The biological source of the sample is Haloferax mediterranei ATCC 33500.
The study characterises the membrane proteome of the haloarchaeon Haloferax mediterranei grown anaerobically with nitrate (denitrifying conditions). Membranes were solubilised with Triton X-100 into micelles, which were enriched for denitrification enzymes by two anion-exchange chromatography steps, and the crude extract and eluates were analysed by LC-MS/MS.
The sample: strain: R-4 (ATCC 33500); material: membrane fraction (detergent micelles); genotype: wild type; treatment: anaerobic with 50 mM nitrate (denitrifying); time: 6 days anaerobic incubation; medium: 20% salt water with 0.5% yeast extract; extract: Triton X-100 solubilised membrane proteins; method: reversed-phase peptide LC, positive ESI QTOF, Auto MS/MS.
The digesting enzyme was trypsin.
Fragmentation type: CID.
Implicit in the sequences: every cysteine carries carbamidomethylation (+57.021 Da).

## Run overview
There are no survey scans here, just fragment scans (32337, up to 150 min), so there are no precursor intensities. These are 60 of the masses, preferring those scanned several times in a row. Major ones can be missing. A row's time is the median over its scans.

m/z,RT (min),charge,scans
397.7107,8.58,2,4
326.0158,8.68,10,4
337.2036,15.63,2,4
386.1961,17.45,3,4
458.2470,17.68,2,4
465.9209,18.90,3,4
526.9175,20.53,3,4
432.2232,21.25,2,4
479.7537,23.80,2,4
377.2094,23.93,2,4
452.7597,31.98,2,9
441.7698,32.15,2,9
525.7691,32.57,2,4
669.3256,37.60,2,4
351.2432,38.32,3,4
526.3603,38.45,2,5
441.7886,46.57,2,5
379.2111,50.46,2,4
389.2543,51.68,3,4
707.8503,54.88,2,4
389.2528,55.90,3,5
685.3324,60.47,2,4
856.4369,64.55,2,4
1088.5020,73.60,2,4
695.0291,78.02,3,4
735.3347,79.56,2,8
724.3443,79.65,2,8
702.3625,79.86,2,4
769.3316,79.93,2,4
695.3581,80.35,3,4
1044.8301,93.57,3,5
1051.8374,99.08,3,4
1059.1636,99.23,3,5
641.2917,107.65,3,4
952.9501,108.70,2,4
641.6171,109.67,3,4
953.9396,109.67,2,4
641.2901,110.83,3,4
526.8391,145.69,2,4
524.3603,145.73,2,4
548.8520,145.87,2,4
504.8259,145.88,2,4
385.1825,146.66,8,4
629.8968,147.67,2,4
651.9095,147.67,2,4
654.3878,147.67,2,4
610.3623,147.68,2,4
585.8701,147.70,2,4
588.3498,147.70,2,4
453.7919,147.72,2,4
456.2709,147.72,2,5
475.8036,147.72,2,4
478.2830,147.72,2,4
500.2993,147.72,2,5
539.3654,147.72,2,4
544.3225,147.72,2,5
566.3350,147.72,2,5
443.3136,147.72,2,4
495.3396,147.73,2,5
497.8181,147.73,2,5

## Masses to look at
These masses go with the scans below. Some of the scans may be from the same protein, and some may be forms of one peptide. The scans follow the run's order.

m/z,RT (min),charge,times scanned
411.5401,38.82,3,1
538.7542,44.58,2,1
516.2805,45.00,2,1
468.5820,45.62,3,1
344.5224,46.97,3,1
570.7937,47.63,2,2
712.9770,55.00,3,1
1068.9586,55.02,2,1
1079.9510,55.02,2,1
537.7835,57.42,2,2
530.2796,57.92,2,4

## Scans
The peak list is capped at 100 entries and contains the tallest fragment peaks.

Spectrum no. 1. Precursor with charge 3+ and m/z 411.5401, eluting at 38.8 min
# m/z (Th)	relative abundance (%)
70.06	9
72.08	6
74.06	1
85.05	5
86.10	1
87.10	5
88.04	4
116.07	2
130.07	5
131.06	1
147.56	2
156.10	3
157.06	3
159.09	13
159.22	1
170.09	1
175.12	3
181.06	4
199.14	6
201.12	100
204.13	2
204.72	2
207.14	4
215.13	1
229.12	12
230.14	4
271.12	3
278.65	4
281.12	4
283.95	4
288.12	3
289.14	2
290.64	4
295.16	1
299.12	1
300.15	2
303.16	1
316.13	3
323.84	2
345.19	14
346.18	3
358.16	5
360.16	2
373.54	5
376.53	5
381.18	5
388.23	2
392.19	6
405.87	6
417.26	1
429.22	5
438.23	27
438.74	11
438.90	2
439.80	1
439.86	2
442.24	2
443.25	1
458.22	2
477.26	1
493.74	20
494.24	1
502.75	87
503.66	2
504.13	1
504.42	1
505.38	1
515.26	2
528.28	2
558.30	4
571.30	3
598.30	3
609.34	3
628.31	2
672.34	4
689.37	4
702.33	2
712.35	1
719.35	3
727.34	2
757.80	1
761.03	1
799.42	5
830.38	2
Putative peptide: DLEWTEAGRR
Certainty: 95%
Source protein: Large ribosomal subunit protein eL24 (rpl24A, I3R867)
What each peak is: 86.10 -> immonium L/I, 88.04 -> a1, 159.09 -> immonium W, 175.12 -> y1, 201.12 -> a2, 229.12 -> b2, 230.14 -> y4^2, 316.13 -> int EW, 345.19 -> y6^2, 358.16 -> b3, 405.87 -> p-NH3^3, 429.22 -> y7-H2O^2, 438.23 -> y7^2, 493.74 -> y8-H2O^2, 494.24 -> y8-NH3^2, 502.75 -> y8^2, 571.30 -> y5-NH3, 672.34 -> y6-NH3, 689.37 -> y6

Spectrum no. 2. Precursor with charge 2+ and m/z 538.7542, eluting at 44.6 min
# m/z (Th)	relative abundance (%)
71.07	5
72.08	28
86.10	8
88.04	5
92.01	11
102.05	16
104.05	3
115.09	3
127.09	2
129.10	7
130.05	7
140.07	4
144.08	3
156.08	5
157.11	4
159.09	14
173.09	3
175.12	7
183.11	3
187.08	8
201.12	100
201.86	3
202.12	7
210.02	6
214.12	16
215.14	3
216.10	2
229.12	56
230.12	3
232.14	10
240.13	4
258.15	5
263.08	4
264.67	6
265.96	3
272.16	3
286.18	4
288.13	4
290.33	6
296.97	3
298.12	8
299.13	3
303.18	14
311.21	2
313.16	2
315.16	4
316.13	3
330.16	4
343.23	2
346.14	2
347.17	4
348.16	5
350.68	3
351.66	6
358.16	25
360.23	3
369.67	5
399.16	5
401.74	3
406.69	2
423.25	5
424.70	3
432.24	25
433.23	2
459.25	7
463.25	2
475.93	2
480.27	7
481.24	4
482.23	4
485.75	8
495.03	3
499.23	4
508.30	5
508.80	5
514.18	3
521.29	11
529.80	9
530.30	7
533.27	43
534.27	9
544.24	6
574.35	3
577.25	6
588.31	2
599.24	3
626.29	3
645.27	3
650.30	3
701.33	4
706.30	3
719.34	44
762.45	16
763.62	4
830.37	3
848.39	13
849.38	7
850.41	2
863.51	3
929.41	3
Compared with scan 1, the neutral mass is about 156.10 Da lighter. The peaks in common include scan 1's b2, b3 and y1. Moved by the same mass, divided by the ion's charge: that scan's y6 to 533.27 (y5 here), y8^2 to 424.70 (y7^2 here).
Putative peptide: DLEWTEAGR
Certainty: 99%
Source protein: Large ribosomal subunit protein eL24 (rpl24A, I3R867)
What each peak is: 86.10 -> immonium L/I, 88.04 -> a1, 102.05 -> immonium E, 157.11 -> y1-H2O, 175.12 -> y1, 201.12 -> a2, 229.12 -> b2, 232.14 -> y2, 288.13 -> int WT, 303.18 -> y3, 351.66 -> y6-NH3^2, 358.16 -> b3, 424.70 -> y7^2, 481.24 -> y8^2, 533.27 -> y5, 544.24 -> b4, 701.33 -> y6-H2O, 719.34 -> y6, 830.37 -> y7-H2O, 848.39 -> y7

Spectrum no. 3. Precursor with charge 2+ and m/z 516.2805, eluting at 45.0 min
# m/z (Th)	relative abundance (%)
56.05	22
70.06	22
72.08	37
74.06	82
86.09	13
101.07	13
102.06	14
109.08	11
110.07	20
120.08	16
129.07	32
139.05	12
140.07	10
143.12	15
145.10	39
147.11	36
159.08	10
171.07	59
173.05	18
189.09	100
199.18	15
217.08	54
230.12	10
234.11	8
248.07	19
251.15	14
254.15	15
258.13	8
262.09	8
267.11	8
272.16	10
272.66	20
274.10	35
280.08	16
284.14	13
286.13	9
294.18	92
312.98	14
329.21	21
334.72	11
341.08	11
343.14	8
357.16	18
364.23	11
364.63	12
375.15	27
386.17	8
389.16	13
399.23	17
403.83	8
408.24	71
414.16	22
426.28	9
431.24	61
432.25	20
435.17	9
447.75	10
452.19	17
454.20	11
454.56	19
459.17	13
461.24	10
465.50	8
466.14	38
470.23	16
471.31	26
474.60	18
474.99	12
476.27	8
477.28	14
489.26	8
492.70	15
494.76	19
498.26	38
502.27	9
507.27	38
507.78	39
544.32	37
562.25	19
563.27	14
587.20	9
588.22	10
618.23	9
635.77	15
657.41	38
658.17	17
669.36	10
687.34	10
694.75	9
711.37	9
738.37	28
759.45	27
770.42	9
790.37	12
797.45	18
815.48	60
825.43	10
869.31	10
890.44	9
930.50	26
Putative peptide: TDGTILHFK
Certainty: 99%
Source protein: Large ribosomal subunit protein eL24 (rpl24A, I3R867)
What each peak is: 74.06 -> a1, 86.09 -> immonium L/I, 110.07 -> immonium H, 120.08 -> immonium F, 147.11 -> y1, 159.08 -> int GT, 189.09 -> a2, 217.08 -> b2, 272.16 -> int GTI, 272.66 -> y4^2, 274.10 -> b3, 294.18 -> y2, 329.21 -> y5^2, 375.15 -> b4, 399.23 -> y7-H2O^2, 408.24 -> y7^2, 431.24 -> y3, 470.23 -> b5-H2O, 507.27 -> p-H2O^2, 507.78 -> p-NH3^2, 544.32 -> y4, 657.41 -> y5, 738.37 -> b7, 797.45 -> y7-H2O, 815.48 -> y7, 930.50 -> y8

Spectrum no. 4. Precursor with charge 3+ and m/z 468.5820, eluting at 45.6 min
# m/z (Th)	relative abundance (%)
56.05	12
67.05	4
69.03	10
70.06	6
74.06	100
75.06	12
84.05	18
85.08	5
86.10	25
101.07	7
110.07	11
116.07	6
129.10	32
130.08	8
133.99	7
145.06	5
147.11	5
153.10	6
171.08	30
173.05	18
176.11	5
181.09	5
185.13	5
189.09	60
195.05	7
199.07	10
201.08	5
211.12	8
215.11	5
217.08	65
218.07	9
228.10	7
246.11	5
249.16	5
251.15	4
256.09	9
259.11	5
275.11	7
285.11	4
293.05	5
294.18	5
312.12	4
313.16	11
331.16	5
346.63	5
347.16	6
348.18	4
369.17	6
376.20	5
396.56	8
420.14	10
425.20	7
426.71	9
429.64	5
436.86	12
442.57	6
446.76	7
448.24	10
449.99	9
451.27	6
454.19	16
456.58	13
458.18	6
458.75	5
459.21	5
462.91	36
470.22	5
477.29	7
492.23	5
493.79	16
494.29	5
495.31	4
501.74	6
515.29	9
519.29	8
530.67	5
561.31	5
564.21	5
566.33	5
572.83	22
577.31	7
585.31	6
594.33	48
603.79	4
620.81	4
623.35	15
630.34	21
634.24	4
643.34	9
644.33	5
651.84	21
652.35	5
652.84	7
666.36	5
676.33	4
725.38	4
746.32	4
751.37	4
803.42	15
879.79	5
Compared with scan 3, the neutral mass is about 372.18 Da heavier. The peaks in common include scan 3's b2. Shifted by that mass, divided by the ion's charge: that scan's y1 to 519.29 (y4 here), y2 to 666.36 (y5 here), y3 to 803.42 (y6 here), y4^2 to 458.75 (y7^2 here), y5^2 to 515.29 (y8^2 here).
Putative peptide: TDGTILHFK(+43.01)NSK
Certainty: 85%
Source protein: Large ribosomal subunit protein eL24 (rpl24A, I3R867)
What each peak is: 74.06 -> y1^2, 86.10 -> immonium L/I, 110.07 -> immonium H, 129.10 -> y1-H2O, 145.06 -> int DG-CO, 173.05 -> int DG, 189.09 -> a2, 217.08 -> b2, 246.11 -> a3, 251.15 -> int LH, 256.09 -> b3-H2O, 331.16 -> y3-NH3, 458.75 -> y7^2, 462.91 -> p-NH3^3, 470.22 -> b5-H2O, 515.29 -> y8^2, 519.29 -> y4, 594.33 -> y10^2, 620.81 -> b11-NH3^2, 643.34 -> y11-NH3^2, 651.84 -> y11^2, 666.36 -> y5, 803.42 -> y6

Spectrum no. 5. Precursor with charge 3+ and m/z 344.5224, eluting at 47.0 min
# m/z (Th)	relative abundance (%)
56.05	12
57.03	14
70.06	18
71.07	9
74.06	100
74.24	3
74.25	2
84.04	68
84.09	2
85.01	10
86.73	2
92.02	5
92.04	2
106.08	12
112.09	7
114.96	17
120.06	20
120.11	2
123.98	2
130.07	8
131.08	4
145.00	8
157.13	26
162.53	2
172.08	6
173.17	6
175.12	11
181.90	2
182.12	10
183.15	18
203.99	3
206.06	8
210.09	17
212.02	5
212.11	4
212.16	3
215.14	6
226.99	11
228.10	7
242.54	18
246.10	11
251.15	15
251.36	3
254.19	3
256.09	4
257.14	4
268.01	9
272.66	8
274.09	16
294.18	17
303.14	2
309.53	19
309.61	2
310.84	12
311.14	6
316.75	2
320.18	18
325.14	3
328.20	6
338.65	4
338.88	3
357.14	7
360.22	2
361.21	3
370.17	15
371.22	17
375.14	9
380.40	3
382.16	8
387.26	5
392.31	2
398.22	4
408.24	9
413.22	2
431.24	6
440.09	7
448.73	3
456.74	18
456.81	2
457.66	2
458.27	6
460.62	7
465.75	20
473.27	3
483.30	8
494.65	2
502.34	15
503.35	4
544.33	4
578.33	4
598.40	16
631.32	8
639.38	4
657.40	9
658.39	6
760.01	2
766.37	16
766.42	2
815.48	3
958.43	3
Same neutral mass as scan 3, in a different charge state, but 2 min later. The peaks in common include that scan's y2, y3, y4, y5, y7 and y7^2.
Putative peptide: TDGTILHFK
Certainty: 99%
Source protein: Large ribosomal subunit protein eL24 (rpl24A, I3R867)
What each peak is: 74.06 -> y1^2, 294.18 -> y2, 310.84 -> y8^3, 357.14 -> b4-H2O, 371.22 -> y6-NH3^2, 398.22 -> int LHF, 408.24 -> y7^2, 431.24 -> y3, 456.74 -> y8-H2O^2, 465.75 -> y8^2, 544.33 -> y4, 657.40 -> y5, 815.48 -> y7

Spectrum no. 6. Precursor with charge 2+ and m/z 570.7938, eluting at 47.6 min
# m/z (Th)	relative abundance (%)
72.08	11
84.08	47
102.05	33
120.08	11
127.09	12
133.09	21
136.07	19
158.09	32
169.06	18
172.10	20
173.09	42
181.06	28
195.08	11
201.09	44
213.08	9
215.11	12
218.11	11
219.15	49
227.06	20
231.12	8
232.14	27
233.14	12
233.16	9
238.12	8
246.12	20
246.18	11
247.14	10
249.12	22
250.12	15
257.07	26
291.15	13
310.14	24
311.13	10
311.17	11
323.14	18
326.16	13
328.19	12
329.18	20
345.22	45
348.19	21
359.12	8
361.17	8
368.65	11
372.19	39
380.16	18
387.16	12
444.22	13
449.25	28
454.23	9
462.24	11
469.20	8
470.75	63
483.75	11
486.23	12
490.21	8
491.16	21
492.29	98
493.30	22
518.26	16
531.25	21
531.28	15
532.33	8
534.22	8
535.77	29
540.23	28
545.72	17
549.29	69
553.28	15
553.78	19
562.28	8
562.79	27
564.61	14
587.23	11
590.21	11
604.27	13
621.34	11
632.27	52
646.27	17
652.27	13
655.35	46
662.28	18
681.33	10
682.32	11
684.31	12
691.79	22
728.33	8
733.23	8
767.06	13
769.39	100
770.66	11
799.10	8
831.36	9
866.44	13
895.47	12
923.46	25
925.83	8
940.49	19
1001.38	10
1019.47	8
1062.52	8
Putative peptide: AEK(+43.01)NYFLGR
Certainty: 90%
Source protein: Large ribosomal subunit protein eL24 (rpl24A, I3R867)
What each peak is: 102.05 -> immonium E, 136.07 -> immonium Y, 158.09 -> y1-NH3, 173.09 -> a2, 201.09 -> b2, 215.11 -> y2-NH3, 232.14 -> y2, 328.19 -> y5^2, 345.22 -> y3, 372.19 -> b3, 462.24 -> y7-NH3^2, 469.20 -> b4-NH3, 470.75 -> y7^2, 486.23 -> b4, 492.29 -> y4, 562.28 -> p-NH3^2, 632.27 -> b5-NH3, 655.35 -> y5, 769.39 -> y6, 923.46 -> y7-NH3, 940.49 -> y7

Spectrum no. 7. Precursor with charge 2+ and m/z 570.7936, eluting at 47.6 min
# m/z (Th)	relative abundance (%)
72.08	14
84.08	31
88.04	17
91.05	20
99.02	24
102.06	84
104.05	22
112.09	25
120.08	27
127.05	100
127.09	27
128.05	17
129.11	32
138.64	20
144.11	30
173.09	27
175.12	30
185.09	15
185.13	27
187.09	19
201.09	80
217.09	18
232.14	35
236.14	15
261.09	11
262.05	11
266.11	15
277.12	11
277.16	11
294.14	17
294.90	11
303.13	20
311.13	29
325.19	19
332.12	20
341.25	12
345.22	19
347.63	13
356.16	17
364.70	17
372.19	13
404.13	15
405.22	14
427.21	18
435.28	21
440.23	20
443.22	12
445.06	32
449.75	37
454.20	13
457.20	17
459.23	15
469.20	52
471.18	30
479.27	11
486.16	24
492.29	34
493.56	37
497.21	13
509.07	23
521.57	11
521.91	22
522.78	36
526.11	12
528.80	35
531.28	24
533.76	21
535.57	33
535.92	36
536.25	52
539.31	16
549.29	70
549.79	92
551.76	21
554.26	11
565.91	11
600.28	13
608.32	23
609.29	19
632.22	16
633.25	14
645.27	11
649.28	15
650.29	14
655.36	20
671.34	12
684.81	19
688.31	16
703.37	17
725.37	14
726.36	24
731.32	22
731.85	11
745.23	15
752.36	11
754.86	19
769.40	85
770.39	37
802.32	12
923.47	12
The same precursor as scan 6 and at about the same time. The peaks in common include that scan's b2, b3, y2, y3, y4, y5 and y6.
Putative peptide: AEK(+43.01)NYFLGR
Certainty: 90%
Source protein: Large ribosomal subunit protein eL24 (rpl24A, I3R867)
What each peak is: 102.06 -> immonium E, 112.09 -> immonium R-NH3, 120.08 -> immonium F, 129.11 -> immonium R, 173.09 -> a2, 175.12 -> y1, 201.09 -> b2, 232.14 -> y2, 345.22 -> y3, 372.19 -> b3, 469.20 -> b4-NH3, 492.29 -> y4, 649.28 -> b5, 655.36 -> y5, 752.36 -> y6-NH3, 769.40 -> y6, 923.47 -> y7-NH3

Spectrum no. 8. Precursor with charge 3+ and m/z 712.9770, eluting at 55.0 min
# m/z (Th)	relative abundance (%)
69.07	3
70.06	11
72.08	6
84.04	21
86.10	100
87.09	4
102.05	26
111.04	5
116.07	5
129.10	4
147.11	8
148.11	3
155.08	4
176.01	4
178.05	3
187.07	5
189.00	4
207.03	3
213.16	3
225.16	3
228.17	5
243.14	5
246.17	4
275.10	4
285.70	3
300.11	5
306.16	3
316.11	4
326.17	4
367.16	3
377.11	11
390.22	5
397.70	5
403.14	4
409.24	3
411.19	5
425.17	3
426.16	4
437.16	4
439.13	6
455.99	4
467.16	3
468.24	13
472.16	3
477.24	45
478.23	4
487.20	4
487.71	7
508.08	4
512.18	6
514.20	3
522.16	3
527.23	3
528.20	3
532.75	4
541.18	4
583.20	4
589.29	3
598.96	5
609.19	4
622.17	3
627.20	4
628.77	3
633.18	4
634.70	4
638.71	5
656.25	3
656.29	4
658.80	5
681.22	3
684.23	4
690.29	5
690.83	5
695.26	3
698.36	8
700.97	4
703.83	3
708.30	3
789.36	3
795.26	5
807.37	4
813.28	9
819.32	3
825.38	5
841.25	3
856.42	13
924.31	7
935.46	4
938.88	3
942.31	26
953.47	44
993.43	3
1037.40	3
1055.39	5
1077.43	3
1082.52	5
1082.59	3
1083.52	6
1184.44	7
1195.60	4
Putative peptide: TCDYSGEEIEPGTGTMYVK
Certainty: 99%
Source protein: Large ribosomal subunit protein eL24 (rpl24A, I3R867)
What each peak is: 70.06 -> immonium P, 72.08 -> immonium V, 84.04 -> immonium E-H2O, 86.10 -> immonium L/I, 102.05 -> immonium E, 129.10 -> y1-H2O, 147.11 -> y1, 155.08 -> int PG, 187.07 -> int GE, 228.17 -> y2-H2O, 377.11 -> b3, 403.14 -> int SGEE, 409.24 -> y3, 439.13 -> int CDY, 468.24 -> y9-H2O^2, 477.24 -> y9^2, 522.16 -> b4-H2O, 532.75 -> y10-H2O^2, 589.29 -> y11-H2O^2, 609.19 -> b5-H2O, 627.20 -> b5, 684.23 -> b6, 698.36 -> y6, 795.26 -> b7-H2O, 813.28 -> b7, 856.42 -> y8, 924.31 -> b8-H2O, 935.46 -> y9-H2O, 942.31 -> b8, 953.47 -> y9, 1037.40 -> b9-H2O, 1055.39 -> b9, 1082.52 -> y10, 1083.52 -> y10 iso1, 1184.44 -> b10, 1195.60 -> y11

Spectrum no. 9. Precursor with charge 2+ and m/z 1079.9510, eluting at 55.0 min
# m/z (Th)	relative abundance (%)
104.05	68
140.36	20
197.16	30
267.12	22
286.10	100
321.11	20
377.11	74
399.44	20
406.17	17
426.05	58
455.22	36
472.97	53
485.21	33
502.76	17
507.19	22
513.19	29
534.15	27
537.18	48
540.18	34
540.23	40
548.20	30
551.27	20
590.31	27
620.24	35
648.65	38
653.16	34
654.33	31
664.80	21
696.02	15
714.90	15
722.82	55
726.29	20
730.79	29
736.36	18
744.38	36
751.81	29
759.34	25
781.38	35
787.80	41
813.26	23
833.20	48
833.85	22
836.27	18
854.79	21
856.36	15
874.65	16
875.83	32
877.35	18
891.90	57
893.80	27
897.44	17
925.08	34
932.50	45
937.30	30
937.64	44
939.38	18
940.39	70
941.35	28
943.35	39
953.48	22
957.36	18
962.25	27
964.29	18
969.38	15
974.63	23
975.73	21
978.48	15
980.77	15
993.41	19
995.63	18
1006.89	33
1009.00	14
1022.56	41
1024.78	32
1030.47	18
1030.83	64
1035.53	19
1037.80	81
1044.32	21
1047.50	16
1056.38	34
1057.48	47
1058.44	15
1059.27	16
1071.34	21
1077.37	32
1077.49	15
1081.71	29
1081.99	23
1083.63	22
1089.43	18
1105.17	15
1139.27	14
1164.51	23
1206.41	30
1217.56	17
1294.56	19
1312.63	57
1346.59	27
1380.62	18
Putative peptide: not identified

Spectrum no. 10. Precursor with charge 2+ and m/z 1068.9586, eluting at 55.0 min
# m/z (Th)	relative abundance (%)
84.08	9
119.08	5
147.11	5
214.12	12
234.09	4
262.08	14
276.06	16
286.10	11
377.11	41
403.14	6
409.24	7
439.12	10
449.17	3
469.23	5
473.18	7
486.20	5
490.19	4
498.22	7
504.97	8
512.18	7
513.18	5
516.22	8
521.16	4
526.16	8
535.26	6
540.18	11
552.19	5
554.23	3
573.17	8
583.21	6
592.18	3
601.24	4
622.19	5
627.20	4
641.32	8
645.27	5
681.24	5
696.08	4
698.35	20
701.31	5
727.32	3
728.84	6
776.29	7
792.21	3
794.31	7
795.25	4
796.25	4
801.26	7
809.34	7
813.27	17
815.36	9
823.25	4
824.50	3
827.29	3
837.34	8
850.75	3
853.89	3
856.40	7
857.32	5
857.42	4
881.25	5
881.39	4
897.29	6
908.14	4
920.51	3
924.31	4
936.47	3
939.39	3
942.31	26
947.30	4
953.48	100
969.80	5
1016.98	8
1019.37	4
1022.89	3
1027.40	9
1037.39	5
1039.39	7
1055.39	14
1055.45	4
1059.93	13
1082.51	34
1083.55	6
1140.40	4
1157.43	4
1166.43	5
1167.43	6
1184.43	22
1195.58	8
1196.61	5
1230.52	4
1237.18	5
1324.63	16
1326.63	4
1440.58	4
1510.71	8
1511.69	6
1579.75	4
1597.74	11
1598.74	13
The same neutral mass as scan 8, at another charge and at about the same time. Shared peaks include that scan's b10, y1, y3, y6, y8, y9, y10 and y11.
Putative peptide: TCDYSGEEIEPGTGTMYVK
Certainty: 99%
Source protein: Large ribosomal subunit protein eL24 (rpl24A, I3R867)
What each peak is: 147.11 -> y1, 234.09 -> a2, 262.08 -> b2, 276.06 -> int CD, 377.11 -> b3, 409.24 -> y3, 469.23 -> int EIEP, 526.16 -> int CDYS, 540.18 -> b4, 627.20 -> b5, 641.32 -> y5, 698.35 -> y6, 795.25 -> b7-H2O, 813.27 -> b7, 856.40 -> y8, 924.31 -> b8-H2O, 942.31 -> b8, 953.48 -> y9, 1027.40 -> a9, 1037.39 -> b9-H2O, 1055.39 -> b9, 1059.93 -> p-H2O^2, 1082.51 -> y10, 1166.43 -> b10-H2O, 1167.43 -> b10-H2O iso1, 1184.43 -> b10, 1195.58 -> y11, 1324.63 -> y12, 1510.71 -> y14, 1579.75 -> y15-H2O, 1597.74 -> y15, 1598.74 -> y15 iso1

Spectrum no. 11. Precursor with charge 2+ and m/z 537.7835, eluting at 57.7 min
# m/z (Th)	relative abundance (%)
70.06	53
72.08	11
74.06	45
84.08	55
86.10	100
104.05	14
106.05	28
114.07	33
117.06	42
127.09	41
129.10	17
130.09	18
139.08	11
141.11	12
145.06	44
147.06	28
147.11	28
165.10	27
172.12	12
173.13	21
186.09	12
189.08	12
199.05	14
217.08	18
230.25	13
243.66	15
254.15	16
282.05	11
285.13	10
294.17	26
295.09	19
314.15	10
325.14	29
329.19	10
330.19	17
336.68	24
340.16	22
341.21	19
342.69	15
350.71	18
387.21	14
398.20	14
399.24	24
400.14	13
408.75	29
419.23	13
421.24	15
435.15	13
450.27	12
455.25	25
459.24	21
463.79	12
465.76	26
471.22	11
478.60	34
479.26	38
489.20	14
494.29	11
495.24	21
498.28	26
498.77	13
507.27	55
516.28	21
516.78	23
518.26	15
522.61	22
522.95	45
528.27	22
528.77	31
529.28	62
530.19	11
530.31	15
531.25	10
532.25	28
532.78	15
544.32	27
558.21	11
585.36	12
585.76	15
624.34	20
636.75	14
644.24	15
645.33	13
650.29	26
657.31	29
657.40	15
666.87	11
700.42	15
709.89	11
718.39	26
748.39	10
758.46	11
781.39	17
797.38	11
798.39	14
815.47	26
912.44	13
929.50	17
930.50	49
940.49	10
Relative to scan 3, the neutral mass is about 43.01 Da heavier. Recurring here: scan 3's y1, y4, y5, y7 and y8. Moved by the same mass: that scan's b7 to 781.39.
Putative peptide: (+43.01)-TDGTILHFK
Certainty: 90%
Source protein: Large ribosomal subunit protein eL24 (rpl24A, I3R867)
What each peak is: 74.06 -> immonium T, 84.08 -> immonium K-NH3, 86.10 -> immonium L/I, 117.06 -> a1, 129.10 -> y1-H2O, 130.09 -> y1-NH3, 145.06 -> b1, 147.11 -> y1, 399.24 -> y7-H2O^2, 400.14 -> b4-H2O, 465.76 -> y8^2, 528.77 -> p-H2O^2, 531.25 -> b5, 544.32 -> y4, 657.40 -> y5, 758.46 -> y6, 781.39 -> b7, 815.47 -> y7, 930.50 -> y8

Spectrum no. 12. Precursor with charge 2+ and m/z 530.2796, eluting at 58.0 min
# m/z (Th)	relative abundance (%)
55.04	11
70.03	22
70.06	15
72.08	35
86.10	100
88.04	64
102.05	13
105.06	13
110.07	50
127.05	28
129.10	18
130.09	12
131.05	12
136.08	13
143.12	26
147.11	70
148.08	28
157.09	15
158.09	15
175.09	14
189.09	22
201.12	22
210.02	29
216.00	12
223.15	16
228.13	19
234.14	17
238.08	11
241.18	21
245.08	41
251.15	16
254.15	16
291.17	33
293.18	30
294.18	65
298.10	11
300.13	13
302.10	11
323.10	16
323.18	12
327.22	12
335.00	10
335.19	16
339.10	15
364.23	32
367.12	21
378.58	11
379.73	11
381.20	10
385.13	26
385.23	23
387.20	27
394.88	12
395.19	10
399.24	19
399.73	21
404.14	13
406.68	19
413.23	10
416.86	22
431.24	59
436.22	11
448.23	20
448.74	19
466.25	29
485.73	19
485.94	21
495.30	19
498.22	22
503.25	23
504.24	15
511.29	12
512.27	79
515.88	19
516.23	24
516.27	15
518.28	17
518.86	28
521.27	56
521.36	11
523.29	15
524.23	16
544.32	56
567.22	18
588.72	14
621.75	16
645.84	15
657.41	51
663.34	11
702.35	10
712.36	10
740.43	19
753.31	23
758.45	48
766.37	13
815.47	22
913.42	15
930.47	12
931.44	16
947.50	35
Against scan 3, the neutral mass is about 28.00 Da heavier. The peaks in common include that scan's y1, y2, y3, y4, y5 and y7. Shifted by that mass: scan 3's b2 to 245.08, b3 to 302.10, b7 to 766.37.
Putative peptide: (+27.99)-TDGTILHFK
Certainty: 85%
Source protein: Large ribosomal subunit protein eL24 (rpl24A, I3R867)
What each peak is: 86.10 -> immonium L/I, 88.04 -> immonium D, 102.05 -> a1, 110.07 -> immonium H, 129.10 -> y1-H2O, 130.09 -> y1-NH3, 147.11 -> y1, 245.08 -> b2, 294.18 -> y2, 302.10 -> b3, 364.23 -> int ILH, 379.73 -> y6^2, 385.13 -> b4-H2O, 399.24 -> y7-H2O^2, 399.73 -> y7-NH3^2, 413.23 -> y3-H2O, 431.24 -> y3, 498.22 -> b5-H2O, 516.23 -> b5, 521.27 -> p-H2O^2, 544.32 -> y4, 657.41 -> y5, 740.43 -> y6-H2O, 758.45 -> y6, 766.37 -> b7, 815.47 -> y7

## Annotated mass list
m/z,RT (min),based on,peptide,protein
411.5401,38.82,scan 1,DLEWTEAGRR,rpl24A
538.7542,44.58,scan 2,DLEWTEAGR,rpl24A
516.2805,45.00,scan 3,TDGTILHFK,rpl24A
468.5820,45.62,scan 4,TDGTILHFK(+43.01)NSK,rpl24A
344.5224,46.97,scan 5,TDGTILHFK,rpl24A
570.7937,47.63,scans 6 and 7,AEK(+43.01)NYFLGR,rpl24A
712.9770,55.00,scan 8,TCDYSGEEIEPGTGTMYVK,rpl24A
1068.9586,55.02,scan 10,TCDYSGEEIEPGTGTMYVK,rpl24A
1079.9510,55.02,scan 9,unlabelled,-
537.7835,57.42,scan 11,(+43.01)-TDGTILHFK,rpl24A
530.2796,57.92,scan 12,(+27.99)-TDGTILHFK,rpl24A

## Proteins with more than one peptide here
- Scans 1, 2, 3, 4, 5, 6, 7, 8, 10, 11 and 12: 6 peptides of Large ribosomal subunit protein eL24 (rpl24A, I3R867). These scans cover residues 6-45 and 49-58 of its 67 residues.